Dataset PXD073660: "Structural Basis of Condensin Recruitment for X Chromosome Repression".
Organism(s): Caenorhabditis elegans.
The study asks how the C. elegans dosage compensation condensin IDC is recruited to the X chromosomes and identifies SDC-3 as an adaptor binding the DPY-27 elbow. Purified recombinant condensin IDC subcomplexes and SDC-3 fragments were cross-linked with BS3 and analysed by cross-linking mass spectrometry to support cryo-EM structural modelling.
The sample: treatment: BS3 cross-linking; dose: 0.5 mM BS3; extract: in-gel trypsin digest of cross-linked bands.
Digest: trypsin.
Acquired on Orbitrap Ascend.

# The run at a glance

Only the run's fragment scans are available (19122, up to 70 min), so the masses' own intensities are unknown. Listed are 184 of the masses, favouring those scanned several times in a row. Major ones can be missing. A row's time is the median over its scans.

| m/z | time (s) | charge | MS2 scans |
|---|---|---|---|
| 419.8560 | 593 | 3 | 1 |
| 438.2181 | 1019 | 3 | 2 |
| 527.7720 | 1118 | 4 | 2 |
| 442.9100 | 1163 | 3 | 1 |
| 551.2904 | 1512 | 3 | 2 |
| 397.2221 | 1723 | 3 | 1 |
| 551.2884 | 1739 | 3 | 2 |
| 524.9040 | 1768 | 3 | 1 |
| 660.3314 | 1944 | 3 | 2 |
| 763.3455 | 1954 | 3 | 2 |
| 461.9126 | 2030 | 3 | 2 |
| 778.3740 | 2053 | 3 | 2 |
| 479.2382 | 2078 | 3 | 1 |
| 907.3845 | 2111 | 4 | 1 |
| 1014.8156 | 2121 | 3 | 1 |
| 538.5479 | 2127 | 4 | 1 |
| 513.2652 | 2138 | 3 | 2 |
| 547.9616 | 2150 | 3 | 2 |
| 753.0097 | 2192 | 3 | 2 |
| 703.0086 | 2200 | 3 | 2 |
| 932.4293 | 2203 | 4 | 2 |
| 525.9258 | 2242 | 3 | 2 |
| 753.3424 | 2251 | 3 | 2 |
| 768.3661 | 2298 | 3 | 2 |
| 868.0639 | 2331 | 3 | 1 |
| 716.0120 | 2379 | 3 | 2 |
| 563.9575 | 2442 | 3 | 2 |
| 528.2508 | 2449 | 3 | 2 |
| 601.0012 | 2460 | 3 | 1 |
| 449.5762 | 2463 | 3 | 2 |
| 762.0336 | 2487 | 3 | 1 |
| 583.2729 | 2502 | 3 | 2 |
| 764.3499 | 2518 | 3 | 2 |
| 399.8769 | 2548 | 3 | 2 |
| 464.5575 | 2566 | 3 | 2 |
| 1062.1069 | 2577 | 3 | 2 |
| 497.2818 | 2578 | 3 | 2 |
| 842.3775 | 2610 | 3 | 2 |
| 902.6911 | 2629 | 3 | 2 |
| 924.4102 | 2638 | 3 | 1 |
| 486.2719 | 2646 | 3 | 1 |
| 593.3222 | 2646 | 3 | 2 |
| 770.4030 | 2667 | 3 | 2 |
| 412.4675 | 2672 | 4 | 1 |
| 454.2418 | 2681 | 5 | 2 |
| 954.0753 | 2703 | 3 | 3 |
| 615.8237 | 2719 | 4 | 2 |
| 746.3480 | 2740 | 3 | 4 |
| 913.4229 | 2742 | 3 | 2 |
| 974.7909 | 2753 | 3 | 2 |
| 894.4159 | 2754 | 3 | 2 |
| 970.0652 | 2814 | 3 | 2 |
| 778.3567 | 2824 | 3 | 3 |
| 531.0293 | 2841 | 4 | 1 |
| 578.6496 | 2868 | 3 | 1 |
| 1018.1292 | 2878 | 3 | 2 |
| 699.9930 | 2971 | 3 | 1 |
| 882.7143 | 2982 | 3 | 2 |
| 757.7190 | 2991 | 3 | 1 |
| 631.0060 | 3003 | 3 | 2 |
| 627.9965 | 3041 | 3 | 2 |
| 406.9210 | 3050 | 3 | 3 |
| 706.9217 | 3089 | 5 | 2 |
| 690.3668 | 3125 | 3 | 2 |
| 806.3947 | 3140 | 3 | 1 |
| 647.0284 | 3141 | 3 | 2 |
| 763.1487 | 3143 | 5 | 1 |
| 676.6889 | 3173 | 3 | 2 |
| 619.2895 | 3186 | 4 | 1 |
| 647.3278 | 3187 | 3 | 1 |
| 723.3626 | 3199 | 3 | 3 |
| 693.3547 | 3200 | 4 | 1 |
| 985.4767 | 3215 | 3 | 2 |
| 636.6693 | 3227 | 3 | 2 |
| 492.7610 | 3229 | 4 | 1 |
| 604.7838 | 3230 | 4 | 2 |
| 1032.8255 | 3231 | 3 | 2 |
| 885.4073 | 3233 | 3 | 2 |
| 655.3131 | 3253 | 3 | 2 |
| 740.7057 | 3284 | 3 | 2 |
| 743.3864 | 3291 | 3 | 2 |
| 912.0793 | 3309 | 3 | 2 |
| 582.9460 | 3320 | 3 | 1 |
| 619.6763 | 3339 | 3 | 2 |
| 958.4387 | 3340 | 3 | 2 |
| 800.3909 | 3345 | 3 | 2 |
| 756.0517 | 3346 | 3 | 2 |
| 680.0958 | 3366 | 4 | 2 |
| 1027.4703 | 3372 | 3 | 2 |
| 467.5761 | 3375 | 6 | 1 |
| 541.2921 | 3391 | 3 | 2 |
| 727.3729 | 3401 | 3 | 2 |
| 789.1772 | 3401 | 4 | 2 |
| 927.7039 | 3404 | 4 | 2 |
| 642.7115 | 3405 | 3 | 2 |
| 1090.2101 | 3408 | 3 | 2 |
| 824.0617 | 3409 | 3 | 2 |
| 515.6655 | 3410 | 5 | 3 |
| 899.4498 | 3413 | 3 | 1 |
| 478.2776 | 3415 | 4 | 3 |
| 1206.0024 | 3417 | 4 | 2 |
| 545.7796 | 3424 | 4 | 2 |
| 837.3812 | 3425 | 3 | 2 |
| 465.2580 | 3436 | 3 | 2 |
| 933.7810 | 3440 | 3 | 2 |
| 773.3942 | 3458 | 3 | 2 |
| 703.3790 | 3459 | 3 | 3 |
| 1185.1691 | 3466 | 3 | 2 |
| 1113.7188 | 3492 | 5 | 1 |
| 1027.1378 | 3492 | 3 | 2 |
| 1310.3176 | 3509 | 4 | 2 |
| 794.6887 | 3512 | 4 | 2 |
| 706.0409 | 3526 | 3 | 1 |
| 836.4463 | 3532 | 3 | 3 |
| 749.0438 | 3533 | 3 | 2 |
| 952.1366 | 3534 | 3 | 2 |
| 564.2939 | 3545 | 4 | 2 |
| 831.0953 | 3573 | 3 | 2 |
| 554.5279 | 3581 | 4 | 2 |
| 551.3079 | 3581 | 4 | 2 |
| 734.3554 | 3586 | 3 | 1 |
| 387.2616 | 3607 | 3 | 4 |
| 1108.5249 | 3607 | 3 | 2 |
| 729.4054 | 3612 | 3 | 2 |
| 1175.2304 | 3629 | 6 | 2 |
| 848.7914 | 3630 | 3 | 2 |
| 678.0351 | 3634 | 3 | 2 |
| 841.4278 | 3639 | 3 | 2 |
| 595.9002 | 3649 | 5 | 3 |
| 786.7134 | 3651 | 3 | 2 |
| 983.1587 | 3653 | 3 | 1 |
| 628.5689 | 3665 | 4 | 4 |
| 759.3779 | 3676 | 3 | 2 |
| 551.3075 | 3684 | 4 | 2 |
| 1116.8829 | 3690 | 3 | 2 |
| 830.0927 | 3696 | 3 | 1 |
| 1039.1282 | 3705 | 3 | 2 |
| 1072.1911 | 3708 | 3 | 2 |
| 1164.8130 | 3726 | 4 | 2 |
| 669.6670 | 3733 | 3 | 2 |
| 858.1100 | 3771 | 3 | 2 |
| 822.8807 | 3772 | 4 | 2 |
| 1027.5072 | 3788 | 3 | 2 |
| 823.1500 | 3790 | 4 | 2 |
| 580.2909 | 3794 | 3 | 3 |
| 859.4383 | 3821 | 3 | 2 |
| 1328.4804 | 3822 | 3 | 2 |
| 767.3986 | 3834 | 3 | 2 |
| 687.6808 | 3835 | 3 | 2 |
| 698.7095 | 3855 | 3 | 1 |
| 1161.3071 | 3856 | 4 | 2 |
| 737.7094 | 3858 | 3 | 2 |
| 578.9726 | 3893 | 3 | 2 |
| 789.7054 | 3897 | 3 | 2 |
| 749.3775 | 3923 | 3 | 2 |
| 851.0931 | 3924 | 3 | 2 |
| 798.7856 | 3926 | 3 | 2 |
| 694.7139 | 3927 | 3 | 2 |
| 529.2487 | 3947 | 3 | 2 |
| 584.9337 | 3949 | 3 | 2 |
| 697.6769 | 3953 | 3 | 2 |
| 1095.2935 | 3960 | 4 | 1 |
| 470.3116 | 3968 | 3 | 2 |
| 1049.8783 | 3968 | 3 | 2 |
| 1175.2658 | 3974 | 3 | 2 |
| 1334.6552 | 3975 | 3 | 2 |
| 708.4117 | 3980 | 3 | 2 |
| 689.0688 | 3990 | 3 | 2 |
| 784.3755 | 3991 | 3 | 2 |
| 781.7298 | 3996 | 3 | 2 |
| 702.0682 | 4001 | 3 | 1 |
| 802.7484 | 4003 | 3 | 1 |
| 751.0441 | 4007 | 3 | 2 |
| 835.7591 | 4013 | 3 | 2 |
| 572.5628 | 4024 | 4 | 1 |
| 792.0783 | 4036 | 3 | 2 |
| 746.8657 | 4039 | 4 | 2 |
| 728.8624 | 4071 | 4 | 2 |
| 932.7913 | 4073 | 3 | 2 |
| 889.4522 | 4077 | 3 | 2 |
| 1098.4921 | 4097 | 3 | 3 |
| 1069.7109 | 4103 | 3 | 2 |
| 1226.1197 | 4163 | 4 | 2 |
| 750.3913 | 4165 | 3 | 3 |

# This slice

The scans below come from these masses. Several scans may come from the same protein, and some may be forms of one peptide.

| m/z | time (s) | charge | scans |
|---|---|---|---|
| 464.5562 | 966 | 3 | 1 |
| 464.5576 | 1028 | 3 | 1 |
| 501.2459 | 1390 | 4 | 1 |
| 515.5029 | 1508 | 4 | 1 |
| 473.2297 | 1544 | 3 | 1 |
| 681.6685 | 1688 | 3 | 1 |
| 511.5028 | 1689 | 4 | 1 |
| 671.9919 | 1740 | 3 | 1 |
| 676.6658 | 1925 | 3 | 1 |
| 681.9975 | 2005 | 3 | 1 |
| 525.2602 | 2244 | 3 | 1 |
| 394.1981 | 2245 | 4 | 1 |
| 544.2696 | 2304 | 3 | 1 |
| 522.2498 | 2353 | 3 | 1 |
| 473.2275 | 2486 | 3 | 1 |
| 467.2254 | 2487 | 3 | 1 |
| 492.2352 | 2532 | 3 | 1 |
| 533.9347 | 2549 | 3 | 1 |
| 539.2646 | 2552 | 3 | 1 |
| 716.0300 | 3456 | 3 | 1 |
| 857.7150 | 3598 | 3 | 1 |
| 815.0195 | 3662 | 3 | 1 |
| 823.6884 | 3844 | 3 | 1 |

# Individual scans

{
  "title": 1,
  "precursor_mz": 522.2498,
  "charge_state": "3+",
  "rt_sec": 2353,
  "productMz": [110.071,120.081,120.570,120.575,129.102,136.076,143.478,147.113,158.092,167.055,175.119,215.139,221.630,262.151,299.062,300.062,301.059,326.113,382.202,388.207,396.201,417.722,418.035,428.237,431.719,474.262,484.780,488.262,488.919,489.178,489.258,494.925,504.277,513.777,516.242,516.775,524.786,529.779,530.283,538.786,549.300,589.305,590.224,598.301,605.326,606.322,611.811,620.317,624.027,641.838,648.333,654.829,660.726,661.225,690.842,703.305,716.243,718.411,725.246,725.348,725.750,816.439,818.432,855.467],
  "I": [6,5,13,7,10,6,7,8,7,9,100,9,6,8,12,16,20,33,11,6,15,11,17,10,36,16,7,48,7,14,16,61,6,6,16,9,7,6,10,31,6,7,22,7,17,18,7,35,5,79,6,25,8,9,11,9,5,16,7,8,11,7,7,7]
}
Sequence: RREYWALTYC[+47.9847]R
Estimated confidence: good
From: Condensin complex subunit 1 (dpy-28, Q9U2M1)
Ions assigned:
y1 175.119
b7 2+ 488.262
b6 2+ 431.719
b9 2+ 620.317
y2 326.113
b8 2+ 538.786
y4 590.224
p-H2O 3+ 516.242
b5 2+ 396.201
y3 489.178
y5 703.305
internal LT 215.139
y1-NH3 158.092
Y immonium 136.076
b8-H2O 2+ 529.779
b3 2+ 221.630

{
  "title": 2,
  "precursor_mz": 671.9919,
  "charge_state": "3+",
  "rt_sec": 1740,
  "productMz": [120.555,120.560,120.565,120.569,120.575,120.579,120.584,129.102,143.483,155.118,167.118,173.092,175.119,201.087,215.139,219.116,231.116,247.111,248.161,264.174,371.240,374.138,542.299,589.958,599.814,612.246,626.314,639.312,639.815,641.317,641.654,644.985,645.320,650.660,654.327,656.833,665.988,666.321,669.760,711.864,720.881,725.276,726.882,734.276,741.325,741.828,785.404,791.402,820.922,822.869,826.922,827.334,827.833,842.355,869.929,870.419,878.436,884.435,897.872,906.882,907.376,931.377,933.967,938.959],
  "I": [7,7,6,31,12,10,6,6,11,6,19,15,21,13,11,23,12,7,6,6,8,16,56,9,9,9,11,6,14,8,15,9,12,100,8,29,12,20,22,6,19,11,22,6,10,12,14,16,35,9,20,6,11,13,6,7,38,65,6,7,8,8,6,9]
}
Sequence: [+27.9949]-MVDAEKNDANIREEPVR
Estimated confidence: fair
From: Condensin complex subunit 1 (dpy-28, Q9U2M1), if the peptide is right
Ions assigned:
y9 2+ 542.299
y15 2+ 878.436
y14 2+ 820.922
y11 2+ 656.833
y1 175.119
p-NH3 3+ 666.321
y12 2+ 720.881
b3 374.138
y13 2+ 785.404
a2 231.116
p-H2O 3+ 665.988
y10 2+ 599.814
y3 371.240
b8 931.377
y15-NH3 2+ 869.929

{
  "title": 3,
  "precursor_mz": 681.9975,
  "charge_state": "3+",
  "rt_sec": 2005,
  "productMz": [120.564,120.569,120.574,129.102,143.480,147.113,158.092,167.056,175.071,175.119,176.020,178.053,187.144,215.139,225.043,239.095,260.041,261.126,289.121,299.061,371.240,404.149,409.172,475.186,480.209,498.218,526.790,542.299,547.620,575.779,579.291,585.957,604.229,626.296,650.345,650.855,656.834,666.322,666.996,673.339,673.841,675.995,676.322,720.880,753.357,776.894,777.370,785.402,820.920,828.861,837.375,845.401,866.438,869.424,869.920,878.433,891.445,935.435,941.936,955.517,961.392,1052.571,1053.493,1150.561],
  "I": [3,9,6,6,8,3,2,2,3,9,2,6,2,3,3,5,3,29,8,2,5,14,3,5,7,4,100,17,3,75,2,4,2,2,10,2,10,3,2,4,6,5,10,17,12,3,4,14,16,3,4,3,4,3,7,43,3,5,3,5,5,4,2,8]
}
Sequence: [+42.0106]-M[+15.9949]VDAEKNDANIREEPVR
Estimated confidence: fair
From: Condensin complex subunit 1 (dpy-28, Q9U2M1), if the peptide is right
Ions assigned:
y15 2+ 878.433
a2 261.126
y9 2+ 542.299
y12 2+ 720.880
y14 2+ 820.920
b3 404.149
y13 2+ 785.402
p-NH3 3+ 676.322
y11 2+ 656.834
y1 175.119
b2 289.121
y15-NH3 2+ 869.920
y3 371.240
b8 961.392
p-H2O 3+ 675.995
b4 475.186
b16 2+ 935.435
b14 2+ 837.375
y15 3+ 585.957
b14-NH3 2+ 828.861
y13-NH3 2+ 776.894
y14 3+ 547.620
y15-H2O 2+ 869.424
y1-NH3 158.092
b5 604.229

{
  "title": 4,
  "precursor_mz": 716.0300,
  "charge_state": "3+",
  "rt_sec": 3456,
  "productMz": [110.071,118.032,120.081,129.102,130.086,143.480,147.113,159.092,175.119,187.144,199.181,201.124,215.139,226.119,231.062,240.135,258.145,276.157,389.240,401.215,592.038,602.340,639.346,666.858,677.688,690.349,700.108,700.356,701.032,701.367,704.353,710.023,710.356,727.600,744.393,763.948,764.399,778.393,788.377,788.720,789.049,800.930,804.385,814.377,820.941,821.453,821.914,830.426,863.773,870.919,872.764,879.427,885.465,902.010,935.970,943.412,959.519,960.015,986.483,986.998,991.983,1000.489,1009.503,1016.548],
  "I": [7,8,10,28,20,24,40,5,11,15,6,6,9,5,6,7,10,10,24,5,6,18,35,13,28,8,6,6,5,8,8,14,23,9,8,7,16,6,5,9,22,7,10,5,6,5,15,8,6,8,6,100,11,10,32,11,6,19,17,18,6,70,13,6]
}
Sequence: N[+0.9840]DANIREEPVRFLSDLEK
Estimated confidence: good
From: Condensin complex subunit 1 (dpy-28, Q9U2M1)
Ions assigned:
b15 2+ 879.427
b17 2+ 1000.489
y1 147.113
y16 3+ 639.346
b16 2+ 935.970
y17 3+ 677.688
y1-H2O 129.102
y3 389.240
p-NH3 3+ 710.356
y1-NH3 130.086
y10 2+ 602.340
b14 2+ 821.914
p-H2O 3+ 710.023
y11 2+ 666.858
b8 943.412
y2-H2O 258.145
F immonium 120.081
y2 276.157
b15-NH3 2+ 870.919
b17-NH3 2+ 991.983
b13 2+ 778.393
b2 231.062
internal LS 201.124
b7 814.377

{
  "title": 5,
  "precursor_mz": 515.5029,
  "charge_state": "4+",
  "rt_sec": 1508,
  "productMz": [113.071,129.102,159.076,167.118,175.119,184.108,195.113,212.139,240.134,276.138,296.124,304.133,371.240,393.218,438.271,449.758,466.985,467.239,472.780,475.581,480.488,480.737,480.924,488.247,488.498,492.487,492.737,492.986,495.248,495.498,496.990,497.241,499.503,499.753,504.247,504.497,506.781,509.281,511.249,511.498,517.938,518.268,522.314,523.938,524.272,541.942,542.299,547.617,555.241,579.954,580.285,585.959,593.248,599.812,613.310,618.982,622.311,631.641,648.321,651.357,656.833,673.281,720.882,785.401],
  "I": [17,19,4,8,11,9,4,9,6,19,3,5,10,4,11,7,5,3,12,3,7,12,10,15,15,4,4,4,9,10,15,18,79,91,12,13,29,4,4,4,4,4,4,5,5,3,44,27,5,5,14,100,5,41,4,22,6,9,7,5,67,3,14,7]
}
Sequence: [+57.0215]-M[+15.9949]VDAEKNDANIREEPVR
Estimated confidence: fair
Other candidates: M[+15.9949]VD[+57.0215]AEKNDANIREEPVR (speculative)
Same sequence; the site is what is uncertain.
From: Condensin complex subunit 1 (dpy-28, Q9U2M1), if the peptide is right
Ions assigned (best match):
y15 3+ 585.959
p-CH4SO 4+ isotope 499.753
p-CH4SO 4+ 499.503
y11 2+ 656.833
y9 2+ 542.299
y10 2+ 599.812
y8 2+ 506.781
y14 3+ 547.617
y16 3+ 618.982
a2 276.138
y12 2+ 720.882
y1 175.119
y3 371.240
y12 3+ 480.924
y11-NH3 2+ 648.321
y7 2+ 449.758
y13 2+ 785.401
b2-CH4SO 240.134
y13 3+ isotope 524.272
y13 3+ 523.938
b5-CH4SO 555.241
b2 304.133
y6 2+ 393.218
p-NH3 4+ 511.249
p-NH3 4+ isotope 511.498

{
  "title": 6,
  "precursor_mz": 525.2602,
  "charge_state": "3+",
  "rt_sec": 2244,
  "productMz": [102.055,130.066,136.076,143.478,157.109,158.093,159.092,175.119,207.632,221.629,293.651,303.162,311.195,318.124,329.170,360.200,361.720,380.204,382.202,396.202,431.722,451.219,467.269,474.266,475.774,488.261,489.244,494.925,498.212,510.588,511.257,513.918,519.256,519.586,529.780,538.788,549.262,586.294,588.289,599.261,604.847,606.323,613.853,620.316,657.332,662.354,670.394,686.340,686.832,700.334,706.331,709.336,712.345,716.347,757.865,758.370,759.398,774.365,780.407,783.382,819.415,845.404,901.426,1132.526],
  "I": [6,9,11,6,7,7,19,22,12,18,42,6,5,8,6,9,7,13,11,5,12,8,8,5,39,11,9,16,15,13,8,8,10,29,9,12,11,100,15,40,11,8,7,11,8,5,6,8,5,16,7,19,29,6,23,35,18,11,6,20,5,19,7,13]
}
Against scan 1, the neutral mass is about 9.03 Da heavier. The peaks in common include that scan's b3 2+, b5 2+, b6 2+, b7 2+, b8 2+, b9 2+ and y1. Shifted by that mass: that scan's y3 to 498.212, y4 to 599.261, y5 to 712.345.
Sequence: RREYWALTYC[+57.0215]R
Estimated confidence: firm
From: Condensin complex subunit 1 (dpy-28, Q9U2M1)
Ions assigned:
y4 599.261
y5 712.345
p-NH3 3+ 519.586
y1 175.119
y6 783.382
y10 2+ 709.336
b6-NH3 845.404
W immonium 159.092
b3 2+ 221.629
b10 2+ 700.334
b4-NH3 588.289
y3 498.212
y8 1132.526
b8 2+ 538.788
b6 2+ 431.722
b9 2+ 620.316
b7 2+ 488.261
Y immonium 136.076
b5-NH3 774.365
p-H2O 3+ 519.256
b8-H2O 2+ 529.780
y2-NH3 318.124
y1-NH3 158.093
b2 2+ 157.109
b4 2+ 303.162
E immonium 102.055
b5 2+ 396.202

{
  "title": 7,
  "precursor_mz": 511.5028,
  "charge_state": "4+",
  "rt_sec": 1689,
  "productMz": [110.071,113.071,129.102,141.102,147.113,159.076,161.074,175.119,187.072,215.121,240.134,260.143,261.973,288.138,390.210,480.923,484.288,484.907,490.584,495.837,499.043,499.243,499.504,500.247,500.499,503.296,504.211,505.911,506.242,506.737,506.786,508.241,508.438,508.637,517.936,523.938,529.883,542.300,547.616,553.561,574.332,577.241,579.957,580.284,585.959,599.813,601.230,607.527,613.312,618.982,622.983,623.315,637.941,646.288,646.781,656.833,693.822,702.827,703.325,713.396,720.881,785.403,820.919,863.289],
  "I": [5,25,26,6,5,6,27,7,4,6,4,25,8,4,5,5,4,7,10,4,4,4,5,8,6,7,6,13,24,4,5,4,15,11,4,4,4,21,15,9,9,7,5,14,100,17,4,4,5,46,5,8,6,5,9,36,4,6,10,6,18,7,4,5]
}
Sequence: [+57.0215]-MVDAEKNDANIREEPVR
Estimated confidence: fair
Other candidates: M[+57.0215]VDAEKNDANIREEPVR (speculative); MVD[+57.0215]AEKNDANIREEPVR (speculative)
Same sequence; the site is what is uncertain.
From: Condensin complex subunit 1 (dpy-28, Q9U2M1)
Ions assigned (best match):
y15 3+ 585.959
y16 3+ 618.982
y11 2+ 656.833
a1 161.074
a2 260.143
y9 2+ 542.300
y12 2+ 720.881
y10 2+ 599.813
y14 3+ 547.616
y1 175.119
y13 2+ 785.403
internal DA-CO 159.076
y12 3+ 480.923
y8 2+ 506.786
internal DA 187.072
y13 3+ 523.938
y14 2+ 820.919
b2 288.138

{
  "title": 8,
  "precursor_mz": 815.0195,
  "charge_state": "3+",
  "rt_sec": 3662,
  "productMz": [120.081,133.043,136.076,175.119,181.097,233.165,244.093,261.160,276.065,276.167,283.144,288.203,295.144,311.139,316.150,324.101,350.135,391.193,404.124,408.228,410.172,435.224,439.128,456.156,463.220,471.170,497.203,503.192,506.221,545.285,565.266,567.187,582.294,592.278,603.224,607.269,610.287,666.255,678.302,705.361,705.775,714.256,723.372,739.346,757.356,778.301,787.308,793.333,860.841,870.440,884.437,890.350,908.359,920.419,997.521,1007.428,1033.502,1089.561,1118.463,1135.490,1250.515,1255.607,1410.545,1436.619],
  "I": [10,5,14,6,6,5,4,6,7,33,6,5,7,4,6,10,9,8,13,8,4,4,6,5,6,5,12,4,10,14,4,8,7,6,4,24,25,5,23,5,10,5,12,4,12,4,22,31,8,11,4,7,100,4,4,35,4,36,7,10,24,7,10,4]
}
Sequence: ISDFFLFYC[+57.0215]DQVDDATDDTR
Estimated confidence: firm
From: Condensin complex subunit 1 (dpy-28, Q9U2M1)
Ions assigned:
y8 908.359
y9 1007.428
y2 276.167
y7 793.333
b5 610.287
y5 607.269
y11 1250.515
y6 678.302
y13 2+ 787.308
Y immonium 136.076
internal C[+57.0215]DQ 404.124
b6 723.372
internal SDFF 497.203
b7 870.440
y4 506.221
y12 1410.545
F immonium 120.081
y12 2+ 705.775
internal YC[+57.0215] 324.101
y10 1135.490
internal SDF 350.135
y14 2+ 860.841
y3 391.193
internal FFL 408.228
internal YC[+57.0215]DQ 567.187
y10-NH3 1118.463
internal FF 295.144
internal C[+57.0215]D 276.065
y8-H2O 890.350
a5 582.294
b5-H2O 592.278
internal FY-CO 283.144
internal FL 261.160
b3 316.150
b4 463.220
internal YC[+57.0215]D 439.128
y1 175.119
C(cam) immonium 133.043
b6-H2O 705.361
internal FL-CO 233.165
internal FYC[+57.0215] 471.170
internal DQ 244.093
b11 1436.619
y13-H2O 2+ 778.301
b8 1033.502
a4 435.224
internal DFF 410.172
internal C[+57.0215]DQV 503.192
internal FY 311.139

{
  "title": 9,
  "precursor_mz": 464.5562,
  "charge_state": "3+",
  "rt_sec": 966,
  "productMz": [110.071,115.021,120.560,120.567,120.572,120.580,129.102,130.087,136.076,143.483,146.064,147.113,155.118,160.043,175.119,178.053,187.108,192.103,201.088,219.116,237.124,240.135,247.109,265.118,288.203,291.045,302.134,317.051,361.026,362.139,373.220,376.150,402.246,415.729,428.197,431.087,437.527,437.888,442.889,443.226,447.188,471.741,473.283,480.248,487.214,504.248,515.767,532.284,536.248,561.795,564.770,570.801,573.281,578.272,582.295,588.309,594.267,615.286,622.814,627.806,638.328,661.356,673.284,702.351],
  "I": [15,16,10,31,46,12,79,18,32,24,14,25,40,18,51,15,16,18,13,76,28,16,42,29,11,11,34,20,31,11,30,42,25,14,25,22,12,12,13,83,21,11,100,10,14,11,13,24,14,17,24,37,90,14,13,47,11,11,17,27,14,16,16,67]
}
Sequence: M[+15.9949]VDAEKNDANIR
Estimated confidence: firm
From: Condensin complex subunit 1 (dpy-28, Q9U2M1)
Ions assigned:
y4 473.283
y10 2+ 573.281
p-CH4SO 3+ 443.226
a2 219.116
y6 702.351
y1 175.119
y5 588.309
b2 247.109
y3 402.246
y10-NH3 2+ 564.770
y11 2+ 622.814
b6-NH3 673.284
internal EKND 487.214
y7 2+ 415.729
y9 2+ 515.767
y2 288.203
b3 362.139
y8 2+ 480.248

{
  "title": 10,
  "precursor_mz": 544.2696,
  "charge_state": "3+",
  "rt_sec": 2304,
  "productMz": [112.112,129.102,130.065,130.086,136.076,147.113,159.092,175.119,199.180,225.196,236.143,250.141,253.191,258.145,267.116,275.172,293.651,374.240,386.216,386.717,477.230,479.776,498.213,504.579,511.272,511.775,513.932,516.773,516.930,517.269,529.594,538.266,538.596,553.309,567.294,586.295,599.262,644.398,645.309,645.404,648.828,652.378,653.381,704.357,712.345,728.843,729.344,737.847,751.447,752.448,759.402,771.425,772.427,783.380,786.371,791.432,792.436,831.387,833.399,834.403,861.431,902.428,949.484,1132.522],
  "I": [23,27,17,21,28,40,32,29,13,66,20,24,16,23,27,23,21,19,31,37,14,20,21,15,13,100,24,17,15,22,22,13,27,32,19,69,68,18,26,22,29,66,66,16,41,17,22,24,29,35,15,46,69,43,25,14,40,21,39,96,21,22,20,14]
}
Against scan 6, this peptide measures about 57.03 Da heavier. The peaks in common include that scan's y1, y3, y4, y5, y6 and y8. Shifted by that mass, divided by the ion's charge: that scan's b3 2+ to 250.141, b7 2+ to 516.773, b8 2+ to 567.294, b9 2+ to 648.828, b10 2+ to 728.843.
Sequence: RRE[+57.0215]YWALTYC[+57.0215]R
Estimated confidence: tentative
Other candidates: [+57.0215]-RREYWALTYC[+57.0215]R (speculative)
Same sequence; the site is what is uncertain.
From: Condensin complex subunit 1 (dpy-28, Q9U2M1), if the peptide is right
Ions assigned (best match):
y4 599.262
y6 783.380
y5 712.345
W immonium 159.092
y1 175.119
b9 2+ 648.828
Y immonium 136.076
p-NH3 3+ 538.596
b4-NH3 645.309
y10 2+ 737.847
b3 2+ 250.141
b10 2+ isotope 729.344
b6-NH3 902.428
y3 498.213
b5-NH3 831.387
b8 2+ 567.294
b7 2+ 516.773
b10 2+ 728.843
y8 1132.522
p-H2O 3+ 538.266

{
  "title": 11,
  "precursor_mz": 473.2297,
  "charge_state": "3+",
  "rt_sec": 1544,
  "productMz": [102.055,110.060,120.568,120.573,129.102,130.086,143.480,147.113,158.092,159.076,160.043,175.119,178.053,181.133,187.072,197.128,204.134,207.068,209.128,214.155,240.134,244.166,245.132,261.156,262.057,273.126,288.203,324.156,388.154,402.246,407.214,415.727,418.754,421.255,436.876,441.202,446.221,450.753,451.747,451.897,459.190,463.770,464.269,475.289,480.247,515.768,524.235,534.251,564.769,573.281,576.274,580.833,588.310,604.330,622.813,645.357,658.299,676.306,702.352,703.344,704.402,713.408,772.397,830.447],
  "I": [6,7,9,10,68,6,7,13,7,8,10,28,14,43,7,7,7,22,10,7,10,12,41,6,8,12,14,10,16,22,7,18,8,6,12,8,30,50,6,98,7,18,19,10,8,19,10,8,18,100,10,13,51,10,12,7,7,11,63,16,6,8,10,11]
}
Compared with scan 9, the neutral mass is about 26.02 Da heavier. Recurring here: scan 9's y3, y5, y6, y7 2+, y8 2+, y9 2+, y10 2+ and y11 2+. Shifted by that mass: scan 9's b2 to 273.126, b3 to 388.154.
Sequence: [+42.0106]-MVDAEKNDANIR
Estimated confidence: good
From: Condensin complex subunit 1 (dpy-28, Q9U2M1)
Ions assigned:
y10 2+ 573.281
y6 702.352
y5 588.310
a2 245.132
y1 175.119
y3 402.246
y9 2+ 515.768
y10-NH3 2+ 564.769
y7 2+ 415.727
b3 388.154
y2 288.203
y11 2+ 622.813
b2 273.126
y7 830.447
y8 2+ 480.247
y1-NH3 158.092
b4 459.190
y7-NH3 2+ 407.214
E immonium 102.055

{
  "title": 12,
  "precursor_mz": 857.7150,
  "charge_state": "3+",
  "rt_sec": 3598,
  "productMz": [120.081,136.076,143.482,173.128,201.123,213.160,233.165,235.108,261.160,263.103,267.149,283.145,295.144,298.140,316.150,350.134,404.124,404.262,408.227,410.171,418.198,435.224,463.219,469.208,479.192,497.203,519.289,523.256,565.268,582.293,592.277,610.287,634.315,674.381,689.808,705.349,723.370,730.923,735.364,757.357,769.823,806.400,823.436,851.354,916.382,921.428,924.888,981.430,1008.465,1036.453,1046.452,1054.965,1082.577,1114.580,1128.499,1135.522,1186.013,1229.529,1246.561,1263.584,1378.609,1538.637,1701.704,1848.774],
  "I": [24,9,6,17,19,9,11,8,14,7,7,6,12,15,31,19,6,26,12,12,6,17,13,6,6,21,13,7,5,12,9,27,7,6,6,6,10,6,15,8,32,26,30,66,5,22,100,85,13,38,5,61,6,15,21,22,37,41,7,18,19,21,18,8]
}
Compared with scan 8, the neutral mass is about 128.09 Da heavier. Recurring here: that scan's b3, b4, b5 and b6. Moved by the same mass: scan 8's y2 to 404.262 (y3 here), y3 to 519.289 (y4 here), y4 to 634.315 (y5 here), y5 to 735.364 (y6 here), y6 to 806.400 (y7 here).
Sequence: ISDFFLFYC[+57.0215]DQVDDATDDTRK
Estimated confidence: firm
From: Condensin complex subunit 1 (dpy-28, Q9U2M1)
Ions assigned:
y15 2+ 924.888
y16 2+ 981.430
y14 2+ 851.354
y17 2+ 1054.965
y20 2+ 1229.529
y9 1036.453
y19 2+ 1186.013
y13 2+ 769.823
b3 316.150
b5 610.287
y7 806.400
y3 404.262
F immonium 120.081
y8 921.428
y10 1135.522
internal SDFF 497.203
y18 2+ 1128.499
y13 1538.637
y12 1378.609
b2 201.123
internal SDF 350.134
y14 1701.704
y11 1263.584
a2 173.128
a4 435.224
y6 735.364
b3-H2O 298.140
internal FL 261.160
y4 519.289
b4 463.219
internal FFL 408.227
internal DFF 410.171
internal FF 295.144
a5 582.293
internal FL-CO 233.165
b6 723.370
b5-H2O 592.277
Y immonium 136.076
internal DF-CO 235.108
y15 1848.774
y5 634.315
y11-NH3 1246.561
internal DF 263.103
internal DFFL 523.256
internal FF-CO 267.149
internal C[+57.0215]DQ 404.124
y12 2+ 689.808
y15-NH3 2+ 916.382
y17-NH3 2+ 1046.452

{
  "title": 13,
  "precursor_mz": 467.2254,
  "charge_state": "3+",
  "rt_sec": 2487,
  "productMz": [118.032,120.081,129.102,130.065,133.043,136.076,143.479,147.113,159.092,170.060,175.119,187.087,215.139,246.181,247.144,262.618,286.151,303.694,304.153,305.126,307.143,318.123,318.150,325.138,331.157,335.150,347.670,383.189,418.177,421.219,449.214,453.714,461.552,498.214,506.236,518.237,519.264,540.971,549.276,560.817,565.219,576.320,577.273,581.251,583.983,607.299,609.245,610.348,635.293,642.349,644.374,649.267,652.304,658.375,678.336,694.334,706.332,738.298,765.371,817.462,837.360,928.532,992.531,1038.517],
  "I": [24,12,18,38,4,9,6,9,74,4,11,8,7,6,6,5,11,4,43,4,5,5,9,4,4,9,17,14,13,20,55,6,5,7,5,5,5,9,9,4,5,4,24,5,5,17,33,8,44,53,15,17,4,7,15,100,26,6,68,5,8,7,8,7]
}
Sequence: REYWALT[-18.0106]YC[+57.0215]R
Estimated confidence: good
From: Condensin complex subunit 1 (dpy-28, Q9U2M1)
Ions assigned:
y5 694.334
W immonium 159.092
y6 765.371
b3 449.214
b4 635.293
b5 706.332
a3 421.219
y5 2+ 347.670
a4 607.299
a5 678.336
y6 2+ 383.189
y1 175.119
b2 286.151
Y immonium 136.076
y2 335.150
b4 2+ 318.150
y3 498.214
p-NH3 3+ 461.552
y4 581.251
y2-NH3 318.123
C(cam) immonium 133.043

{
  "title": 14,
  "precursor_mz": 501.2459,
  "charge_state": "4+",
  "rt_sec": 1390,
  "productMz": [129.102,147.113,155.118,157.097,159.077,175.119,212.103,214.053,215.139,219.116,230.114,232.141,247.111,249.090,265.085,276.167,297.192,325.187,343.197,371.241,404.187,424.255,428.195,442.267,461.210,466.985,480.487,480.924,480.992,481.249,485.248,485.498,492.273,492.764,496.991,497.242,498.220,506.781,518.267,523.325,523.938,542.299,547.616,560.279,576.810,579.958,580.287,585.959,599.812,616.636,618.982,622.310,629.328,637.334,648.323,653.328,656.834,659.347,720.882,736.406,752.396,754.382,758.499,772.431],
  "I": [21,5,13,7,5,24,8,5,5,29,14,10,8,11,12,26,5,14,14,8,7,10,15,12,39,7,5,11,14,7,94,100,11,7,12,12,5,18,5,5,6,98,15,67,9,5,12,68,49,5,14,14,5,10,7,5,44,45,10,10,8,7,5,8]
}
Relative to scan 9, this peptide measures about 610.31 Da heavier. Shared peaks include that scan's b2 and y1. Moved by the same mass, divided by the ion's charge: that scan's y7 2+ to 720.882 (y12 2+ here).
Sequence: M[+15.9949]VDAEKNDANIREEPVR
Estimated confidence: firm
From: Condensin complex subunit 1 (dpy-28, Q9U2M1)
Ions assigned:
p-CH4SO 4+ isotope 485.498
y9 2+ 542.299
p-CH4SO 4+ 485.248
y15 3+ 585.959
y10 2+ 599.812
y11 2+ 656.834
a2 219.116
y1 175.119
y8 2+ 506.781
y14 3+ 547.616
y16 3+ 618.982
p-NH3 4+ 496.991
p-NH3 4+ isotope 497.242
y12 3+ 480.924
y12 2+ 720.882
b2 247.111
y3 371.241
y11-NH3 2+ 648.323
y13 3+ 523.938
b5-CH4SO 498.220
y5 629.328

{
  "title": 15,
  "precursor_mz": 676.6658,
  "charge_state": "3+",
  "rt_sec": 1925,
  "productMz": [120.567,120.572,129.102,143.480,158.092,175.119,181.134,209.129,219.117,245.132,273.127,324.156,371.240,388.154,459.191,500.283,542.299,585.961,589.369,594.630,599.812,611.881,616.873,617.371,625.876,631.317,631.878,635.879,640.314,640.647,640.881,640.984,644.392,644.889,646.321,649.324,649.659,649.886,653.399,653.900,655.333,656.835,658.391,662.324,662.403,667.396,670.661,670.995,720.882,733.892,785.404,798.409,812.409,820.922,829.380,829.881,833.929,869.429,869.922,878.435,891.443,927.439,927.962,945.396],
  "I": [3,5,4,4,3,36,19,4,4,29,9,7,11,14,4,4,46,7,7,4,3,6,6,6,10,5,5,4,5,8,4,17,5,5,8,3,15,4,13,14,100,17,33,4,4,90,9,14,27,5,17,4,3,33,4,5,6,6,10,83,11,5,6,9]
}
Compared with scan 11, this peptide measures about 610.31 Da heavier. Shared peaks include that scan's b2, b3, b4 and y1. Moved by the same mass, divided by the ion's charge: scan 11's y7 2+ to 720.882 (y12 2+ here), y8 2+ to 785.404 (y13 2+ here), y9 2+ to 820.922 (y14 2+ here), y10 2+ to 878.435 (y15 2+ here), y11 2+ to 927.962 (y16 2+ here).
Sequence: [+42.0106]-MVDAEKNDANIREEPVR
Estimated confidence: fair
From: Condensin complex subunit 1 (dpy-28, Q9U2M1), if the peptide is right
Ions assigned:
y15 2+ 878.435
y9 2+ 542.299
y1 175.119
y14 2+ 820.922
a2 245.132
y12 2+ 720.882
y11 2+ 656.835
y13 2+ 785.404
b3 388.154
p-NH3 3+ 670.995
y3 371.240
y15-NH3 2+ 869.922
b8 945.396
b2 273.127
p-H2O 3+ 670.661
y15 3+ 585.961
y16 2+ 927.962
y15-H2O 2+ 869.429
b16 2+ 927.439
b14 2+ isotope 829.881
y4 500.283
b14 2+ 829.380
b4 459.191
y1-NH3 158.092
y10 2+ 599.812
y14-NH3 2+ 812.409

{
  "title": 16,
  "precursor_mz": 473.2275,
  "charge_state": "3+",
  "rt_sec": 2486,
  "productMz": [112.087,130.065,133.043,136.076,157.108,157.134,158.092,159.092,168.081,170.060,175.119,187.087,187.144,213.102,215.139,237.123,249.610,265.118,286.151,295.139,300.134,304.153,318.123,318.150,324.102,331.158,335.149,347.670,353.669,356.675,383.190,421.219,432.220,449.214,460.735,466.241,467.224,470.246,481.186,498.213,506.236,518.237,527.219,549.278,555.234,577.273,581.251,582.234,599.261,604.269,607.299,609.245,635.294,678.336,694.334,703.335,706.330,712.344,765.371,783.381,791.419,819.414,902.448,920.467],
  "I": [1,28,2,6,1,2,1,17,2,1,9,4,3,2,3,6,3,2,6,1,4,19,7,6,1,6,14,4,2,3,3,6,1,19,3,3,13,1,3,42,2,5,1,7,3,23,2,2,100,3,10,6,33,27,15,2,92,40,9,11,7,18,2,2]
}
Against scan 13, this peptide measures about 18.01 Da heavier. The peaks in common include scan 13's b2, b3, b4, b4 2+, b5, y1, y2 and y3. Moved by the same mass, divided by the ion's charge: that scan's y4 to 599.261, y5 to 712.344, y5 2+ to 356.675, y6 to 783.381.
Sequence: REYWALTYC[+57.0215]R
Estimated confidence: firm
From: Condensin complex subunit 1 (dpy-28, Q9U2M1)
Ions assigned:
y4 599.261
b5 706.330
y3 498.213
y5 712.344
b4 635.294
a5 678.336
b3 449.214
b6 819.414
W immonium 159.092
y5-H2O 694.334
y2 335.149
p-H2O 3+ 467.224
y6 783.381
a4 607.299
y1 175.119
y6-H2O 765.371
y2-NH3 318.123
a6 791.419
Y immonium 136.076
a3 421.219
internal TY-CO 237.123
b2 286.151
b4 2+ 318.150
y4 2+ 300.134
y5-H2O 2+ 347.670
b7 2+ 460.735
internal LT 215.139
y6-H2O 2+ 383.190
y5 2+ 356.675
internal LT-CO 187.144
y3 2+ 249.610
y3-NH3 481.186
y2 2+ 168.081
b5 2+ 353.669
y4-H2O 581.251
y4-NH3 582.234
internal TY 265.118
b7 920.467
b7-H2O 902.448
C(cam) immonium 133.043
y1-NH3 158.092
internal YC[+57.0215] 324.102
R-NH3 immonium 112.087
y1-H2O 157.108

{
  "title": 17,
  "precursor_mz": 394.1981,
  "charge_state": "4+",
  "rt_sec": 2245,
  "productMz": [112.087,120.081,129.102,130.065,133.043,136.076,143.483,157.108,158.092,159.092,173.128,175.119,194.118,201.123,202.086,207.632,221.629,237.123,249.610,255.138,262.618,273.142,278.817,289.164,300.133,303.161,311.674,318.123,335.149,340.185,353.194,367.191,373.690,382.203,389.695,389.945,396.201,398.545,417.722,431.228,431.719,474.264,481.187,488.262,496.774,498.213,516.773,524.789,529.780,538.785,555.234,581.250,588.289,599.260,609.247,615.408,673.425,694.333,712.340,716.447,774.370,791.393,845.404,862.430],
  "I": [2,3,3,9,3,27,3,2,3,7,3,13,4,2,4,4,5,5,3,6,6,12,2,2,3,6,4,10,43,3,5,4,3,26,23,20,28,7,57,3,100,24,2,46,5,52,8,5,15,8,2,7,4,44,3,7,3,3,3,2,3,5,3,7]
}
The same neutral mass as scan 6, at another charge and at about the same time. Shared peaks include that scan's b5 2+, b6 2+, b7 2+, b8 2+, y1, y3, y4 and y5.
Sequence: RREYWALTYC[+57.0215]R
Estimated confidence: firm
From: Condensin complex subunit 1 (dpy-28, Q9U2M1)
Ions assigned:
b6 2+ 431.719
y3 498.213
b7 2+ 488.262
y4 599.260
y2 335.149
b5 2+ 396.201
Y immonium 136.076
p-H2O 4+ 389.695
p-NH3 4+ 389.945
b8-H2O 2+ 529.780
y1 175.119
y2-NH3 318.123
b8 2+ 538.785
y4-H2O 581.250
W immonium 159.092
b6 862.430
b4 2+ 303.161
b3 2+ 221.629
b5 791.393
b4-NH3 588.289
b6-NH3 845.404
y3 2+ 249.610
y4 2+ 300.133
C(cam) immonium 133.043
b5-NH3 774.370
y5 712.340
y5-H2O 694.333
y1-NH3 158.092
b2 2+ 157.108
R-NH3 immonium 112.087
y3-NH3 481.187

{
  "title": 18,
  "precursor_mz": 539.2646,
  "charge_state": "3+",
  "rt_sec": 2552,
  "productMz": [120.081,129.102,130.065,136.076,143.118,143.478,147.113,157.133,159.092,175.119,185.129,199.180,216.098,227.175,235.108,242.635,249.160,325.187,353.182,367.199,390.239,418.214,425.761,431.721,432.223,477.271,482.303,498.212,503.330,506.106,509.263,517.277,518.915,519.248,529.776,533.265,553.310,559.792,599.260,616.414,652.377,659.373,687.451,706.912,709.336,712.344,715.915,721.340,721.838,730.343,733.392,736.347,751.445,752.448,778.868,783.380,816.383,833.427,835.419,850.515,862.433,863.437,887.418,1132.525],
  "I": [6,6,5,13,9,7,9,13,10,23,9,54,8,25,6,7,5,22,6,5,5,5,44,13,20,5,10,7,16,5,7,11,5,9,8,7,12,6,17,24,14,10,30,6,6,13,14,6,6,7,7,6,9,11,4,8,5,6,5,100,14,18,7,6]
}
Compared with scan 17, this peptide measures about 42.01 Da heavier. Shared peaks include that scan's y1, y3, y4 and y5. Shifted by that mass, divided by the ion's charge: that scan's b3 2+ to 242.635, b7 2+ to 509.263, b8 2+ to 559.792.
Sequence: [+42.0106]-RREYWALTYC[+57.0215]R
Estimated confidence: fair
From: Condensin complex subunit 1 (dpy-28, Q9U2M1), if the peptide is right
Ions assigned:
y1 175.119
y4 599.260
y5 712.344
Y immonium 136.076
W immonium 159.092
y6 783.380
b3 2+ 242.635
p-H2O 3+ 533.265
b7 2+ 509.263
b6-NH3 887.418
y3 498.212
y10 2+ 709.336
b8 2+ 559.792
y8 1132.525
b10 2+ isotope 721.838
b10 2+ 721.340
b5-NH3 816.383

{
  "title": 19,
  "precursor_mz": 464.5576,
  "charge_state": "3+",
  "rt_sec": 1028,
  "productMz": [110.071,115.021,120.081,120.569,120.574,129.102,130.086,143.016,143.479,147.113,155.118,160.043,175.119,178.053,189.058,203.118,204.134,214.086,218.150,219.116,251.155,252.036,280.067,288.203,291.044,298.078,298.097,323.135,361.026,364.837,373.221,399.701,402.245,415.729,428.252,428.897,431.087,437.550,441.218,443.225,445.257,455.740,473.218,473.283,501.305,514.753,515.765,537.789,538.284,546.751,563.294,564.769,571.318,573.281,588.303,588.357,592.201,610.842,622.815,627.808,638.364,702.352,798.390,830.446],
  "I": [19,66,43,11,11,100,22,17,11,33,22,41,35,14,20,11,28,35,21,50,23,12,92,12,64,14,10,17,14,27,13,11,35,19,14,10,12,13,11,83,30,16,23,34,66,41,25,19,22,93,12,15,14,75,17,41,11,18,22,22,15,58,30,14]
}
The same precursor as scan 9. Recurring here: scan 9's y3, y4, y5, y6, y7 2+, y9 2+, y10 2+ and y11 2+.
Sequence: M[+15.9949]VDAEKNDANIR
Estimated confidence: firm
From: Condensin complex subunit 1 (dpy-28, Q9U2M1)
Ions assigned:
p-CH4SO 3+ 443.225
y10 2+ 573.281
y6 702.352
a2 219.116
y1 175.119
y3 402.245
y4 473.283
y9 2+ 515.765
y11 2+ 622.815
y7 2+ 415.729
y5 588.303
y10-NH3 2+ 564.769
y7 830.446
y2 288.203

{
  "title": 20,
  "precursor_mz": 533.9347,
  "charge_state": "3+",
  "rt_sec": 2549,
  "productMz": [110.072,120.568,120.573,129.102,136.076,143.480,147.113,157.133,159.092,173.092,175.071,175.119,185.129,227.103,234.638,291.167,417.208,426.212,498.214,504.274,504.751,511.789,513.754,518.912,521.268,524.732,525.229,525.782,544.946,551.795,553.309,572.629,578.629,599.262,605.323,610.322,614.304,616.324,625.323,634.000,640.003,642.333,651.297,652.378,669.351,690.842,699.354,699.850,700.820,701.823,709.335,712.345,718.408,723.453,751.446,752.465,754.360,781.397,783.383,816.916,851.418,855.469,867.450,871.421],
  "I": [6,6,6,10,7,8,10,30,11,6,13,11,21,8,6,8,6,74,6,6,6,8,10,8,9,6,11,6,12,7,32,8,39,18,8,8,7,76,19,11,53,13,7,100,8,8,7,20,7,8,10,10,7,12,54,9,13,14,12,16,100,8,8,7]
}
Sequence: [+26.0157]-RREYWALTYC[+57.0215]R
Estimated confidence: speculative
From: Condensin complex subunit 1 (dpy-28, Q9U2M1), if the peptide is right
Ions assigned:
y4 599.262
y6 783.383
y1 175.119
W immonium 159.092
y10 2+ 709.335
y5 712.345
b8 2+ 551.795
b6-NH3 871.421
y10-NH3 2+ 700.820
Y immonium 136.076
b4-NH3 614.304
b3 2+ 234.638
y3 498.214

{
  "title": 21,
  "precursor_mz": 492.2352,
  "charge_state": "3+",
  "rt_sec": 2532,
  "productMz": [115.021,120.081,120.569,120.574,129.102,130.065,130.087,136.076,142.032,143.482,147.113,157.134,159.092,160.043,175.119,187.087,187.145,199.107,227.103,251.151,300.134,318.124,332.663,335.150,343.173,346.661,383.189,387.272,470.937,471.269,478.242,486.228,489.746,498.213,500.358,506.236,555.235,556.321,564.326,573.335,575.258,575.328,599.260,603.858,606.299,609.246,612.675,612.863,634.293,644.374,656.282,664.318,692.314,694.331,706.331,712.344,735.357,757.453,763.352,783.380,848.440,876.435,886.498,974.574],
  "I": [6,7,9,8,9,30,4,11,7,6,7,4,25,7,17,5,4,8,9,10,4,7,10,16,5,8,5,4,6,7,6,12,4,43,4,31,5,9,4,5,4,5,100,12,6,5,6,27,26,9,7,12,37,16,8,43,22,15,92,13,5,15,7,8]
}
Sequence: [+57.0215]-REYWALTYC[+57.0215]R
Estimated confidence: tentative
Other candidates: RE[+57.0215]YWALTYC[+57.0215]R (speculative)
Same sequence; the site is what is uncertain.
From: Condensin complex subunit 1 (dpy-28, Q9U2M1), if the peptide is right
Ions assigned (best match):
y4 599.260
b5 763.352
y5 712.344
y3 498.213
b4 692.314
b3 506.236
W immonium 159.092
a5 735.357
y1 175.119
y5-H2O 694.331
y2 335.150
b6 876.435
y6 783.380
a4 664.318
p-H2O 3+ 486.228
Y immonium 136.076
b4 2+ 346.661
y2-NH3 318.124
a3 478.242
a6 848.440
b2 343.173
y6-H2O 2+ 383.189
y4 2+ 300.134

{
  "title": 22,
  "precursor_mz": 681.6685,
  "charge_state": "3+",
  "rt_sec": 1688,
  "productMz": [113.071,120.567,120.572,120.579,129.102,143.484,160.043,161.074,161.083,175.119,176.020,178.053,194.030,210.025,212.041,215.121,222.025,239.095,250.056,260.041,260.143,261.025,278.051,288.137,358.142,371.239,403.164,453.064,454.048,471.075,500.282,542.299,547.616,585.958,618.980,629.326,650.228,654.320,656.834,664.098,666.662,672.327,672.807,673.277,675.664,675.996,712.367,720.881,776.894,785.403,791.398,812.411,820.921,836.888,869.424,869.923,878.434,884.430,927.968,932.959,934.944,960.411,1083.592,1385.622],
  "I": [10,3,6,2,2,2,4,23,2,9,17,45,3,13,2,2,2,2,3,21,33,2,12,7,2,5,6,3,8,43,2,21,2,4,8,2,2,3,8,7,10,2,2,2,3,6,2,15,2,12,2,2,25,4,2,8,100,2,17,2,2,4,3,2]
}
Relative to scan 14, the neutral mass is about 41.03 Da heavier. Recurring here: that scan's y3, y5, y9 2+, y11 2+, y12 2+, y14 3+, y15 3+ and y16 3+. Moved by the same mass: scan 14's b2 to 288.137.
Sequence: [+57.0215]-MVDAEKNDANIREEPVR
Estimated confidence: fair
Other candidates: M[+57.0215]VDAEKNDANIREEPVR (speculative)
Same sequence; the site is what is uncertain.
From: Condensin complex subunit 1 (dpy-28, Q9U2M1)
Ions assigned (best match):
y15 2+ 878.434
a2 260.143
y14 2+ 820.921
a1 161.074
y9 2+ 542.299
y16 2+ 927.968
y12 2+ 720.881
y13 2+ 785.403
y1 175.119
y16 3+ 618.980
y11 2+ 656.834
y15-NH3 2+ 869.923
b2 288.137
b3 403.164
p-NH3 3+ 675.996
y3 371.239
b14 2+ 836.888
b8 960.411
y15 3+ 585.958
p-H2O 3+ 675.664
y9 1083.592
y4 500.282
y13-NH3 2+ 776.894
b16 2+ 934.944
y15-H2O 2+ 869.424
y5 629.326
y14 3+ 547.616
y12-NH3 2+ 712.367
y14-NH3 2+ 812.411

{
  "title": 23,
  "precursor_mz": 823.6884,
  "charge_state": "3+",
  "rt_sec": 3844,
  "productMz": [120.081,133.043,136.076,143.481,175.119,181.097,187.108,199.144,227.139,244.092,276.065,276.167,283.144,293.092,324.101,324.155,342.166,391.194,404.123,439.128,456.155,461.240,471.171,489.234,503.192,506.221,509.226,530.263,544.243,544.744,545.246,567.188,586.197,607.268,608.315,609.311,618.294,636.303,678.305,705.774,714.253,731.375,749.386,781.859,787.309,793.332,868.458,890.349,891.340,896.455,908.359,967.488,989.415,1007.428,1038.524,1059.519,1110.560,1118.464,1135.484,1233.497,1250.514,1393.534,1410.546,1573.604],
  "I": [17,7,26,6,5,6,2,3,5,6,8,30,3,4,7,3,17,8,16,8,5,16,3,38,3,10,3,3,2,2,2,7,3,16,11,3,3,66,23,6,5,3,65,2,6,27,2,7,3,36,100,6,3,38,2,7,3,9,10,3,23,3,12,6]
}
Compared with scan 8, this peptide measures about 26.01 Da heavier. Recurring here: that scan's y7, y8, y9, y10, y11, y12, y12 2+ and y13 2+. Moved by the same mass: scan 8's b3 to 342.166, b4 to 489.234, b5 to 636.303, b6 to 749.386, b7 to 896.455.
Sequence: [+26.0157]-ISDFFLFYC[+57.0215]DQVDDATDDTR
Estimated confidence: good
From: Condensin complex subunit 1 (dpy-28, Q9U2M1)
Ions assigned:
y8 908.359
b5 636.303
b6 749.386
b4 489.234
y9 1007.428
b7 896.455
y2 276.167
y7 793.332
Y immonium 136.076
y6 678.305
y11 1250.514
b3 342.166
F immonium 120.081
y5 607.268
a4 461.240
internal C[+57.0215]DQ 404.123
y12 1410.546
y10 1135.484
y4 506.221
y10-NH3 1118.464
y3 391.194
internal C[+57.0215]D 276.065
internal YC[+57.0215]D 439.128
C(cam) immonium 133.043
y8-H2O 890.349
internal YC[+57.0215] 324.101
internal YC[+57.0215]DQ 567.188
b8 1059.519
y13 1573.604
y12 2+ 705.774
internal DQ 244.092
y13 2+ 787.309
y1 175.119
b2 227.139
y8-NH3 891.340
a2 199.144
b3-H2O 324.155
y11-NH3 1233.497
internal FYC[+57.0215]D 586.197
b5-H2O 618.294
internal C[+57.0215]DQV 503.192
b6-H2O 731.375
internal FYC[+57.0215] 471.171
y9-H2O 989.415
a7 868.458

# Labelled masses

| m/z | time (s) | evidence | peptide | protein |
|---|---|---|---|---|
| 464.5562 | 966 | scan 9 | M[+15.9949]VDAEKNDANIR | dpy-28 |
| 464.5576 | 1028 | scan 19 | M[+15.9949]VDAEKNDANIR | dpy-28 |
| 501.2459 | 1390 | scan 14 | M[+15.9949]VDAEKNDANIREEPVR | dpy-28 |
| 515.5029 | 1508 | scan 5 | [+57.0215]-M[+15.9949]VDAEKNDANIREEPVR (uncertain) | dpy-28, if the peptide is right |
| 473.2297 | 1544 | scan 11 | [+42.0106]-MVDAEKNDANIR | dpy-28 |
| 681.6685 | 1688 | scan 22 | [+57.0215]-MVDAEKNDANIREEPVR (site uncertain) | dpy-28 |
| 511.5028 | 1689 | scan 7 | [+57.0215]-MVDAEKNDANIREEPVR (site uncertain) | dpy-28 |
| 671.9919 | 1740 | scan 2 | [+27.9949]-MVDAEKNDANIREEPVR (uncertain) | dpy-28, if the peptide is right |
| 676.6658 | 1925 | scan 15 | [+42.0106]-MVDAEKNDANIREEPVR (uncertain) | dpy-28, if the peptide is right |
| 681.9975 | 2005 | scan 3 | [+42.0106]-M[+15.9949]VDAEKNDANIREEPVR (uncertain) | dpy-28, if the peptide is right |
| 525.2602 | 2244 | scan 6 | RREYWALTYC[+57.0215]R | dpy-28 |
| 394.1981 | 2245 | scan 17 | RREYWALTYC[+57.0215]R | dpy-28 |
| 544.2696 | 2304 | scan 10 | RRE[+57.0215]YWALTYC[+57.0215]R (uncertain) | dpy-28, if the peptide is right |
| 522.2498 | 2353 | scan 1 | RREYWALTYC[+47.9847]R | dpy-28 |
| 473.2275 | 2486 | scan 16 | REYWALTYC[+57.0215]R | dpy-28 |
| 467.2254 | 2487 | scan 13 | REYWALT[-18.0106]YC[+57.0215]R | dpy-28 |
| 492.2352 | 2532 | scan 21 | [+57.0215]-REYWALTYC[+57.0215]R (only a guess) | dpy-28, if the peptide is right |
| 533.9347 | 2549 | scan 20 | [+26.0157]-RREYWALTYC[+57.0215]R (only a guess) | dpy-28, if the peptide is right |
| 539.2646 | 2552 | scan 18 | [+42.0106]-RREYWALTYC[+57.0215]R (uncertain) | dpy-28, if the peptide is right |
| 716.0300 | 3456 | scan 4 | N[+0.9840]DANIREEPVRFLSDLEK | dpy-28 |
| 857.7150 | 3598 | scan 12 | ISDFFLFYC[+57.0215]DQVDDATDDTRK | dpy-28 |
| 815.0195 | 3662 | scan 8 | ISDFFLFYC[+57.0215]DQVDDATDDTR | dpy-28 |
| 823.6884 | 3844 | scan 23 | [+26.0157]-ISDFFLFYC[+57.0215]DQVDDATDDTR | dpy-28 |

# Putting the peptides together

- Scans 1, 4, 6, 7, 8, 9, 11, 12, 13, 14, 16, 17, 19, 22 and 23: 7 peptides of Condensin complex subunit 1 (dpy-28, Q9U2M1). These scans cover residues 984-1004, 1010-1020 and 1055-1078 of its 1499 residues. Scans 2, 3, 5, 10, 15, 18, 20 and 21 may belong here too.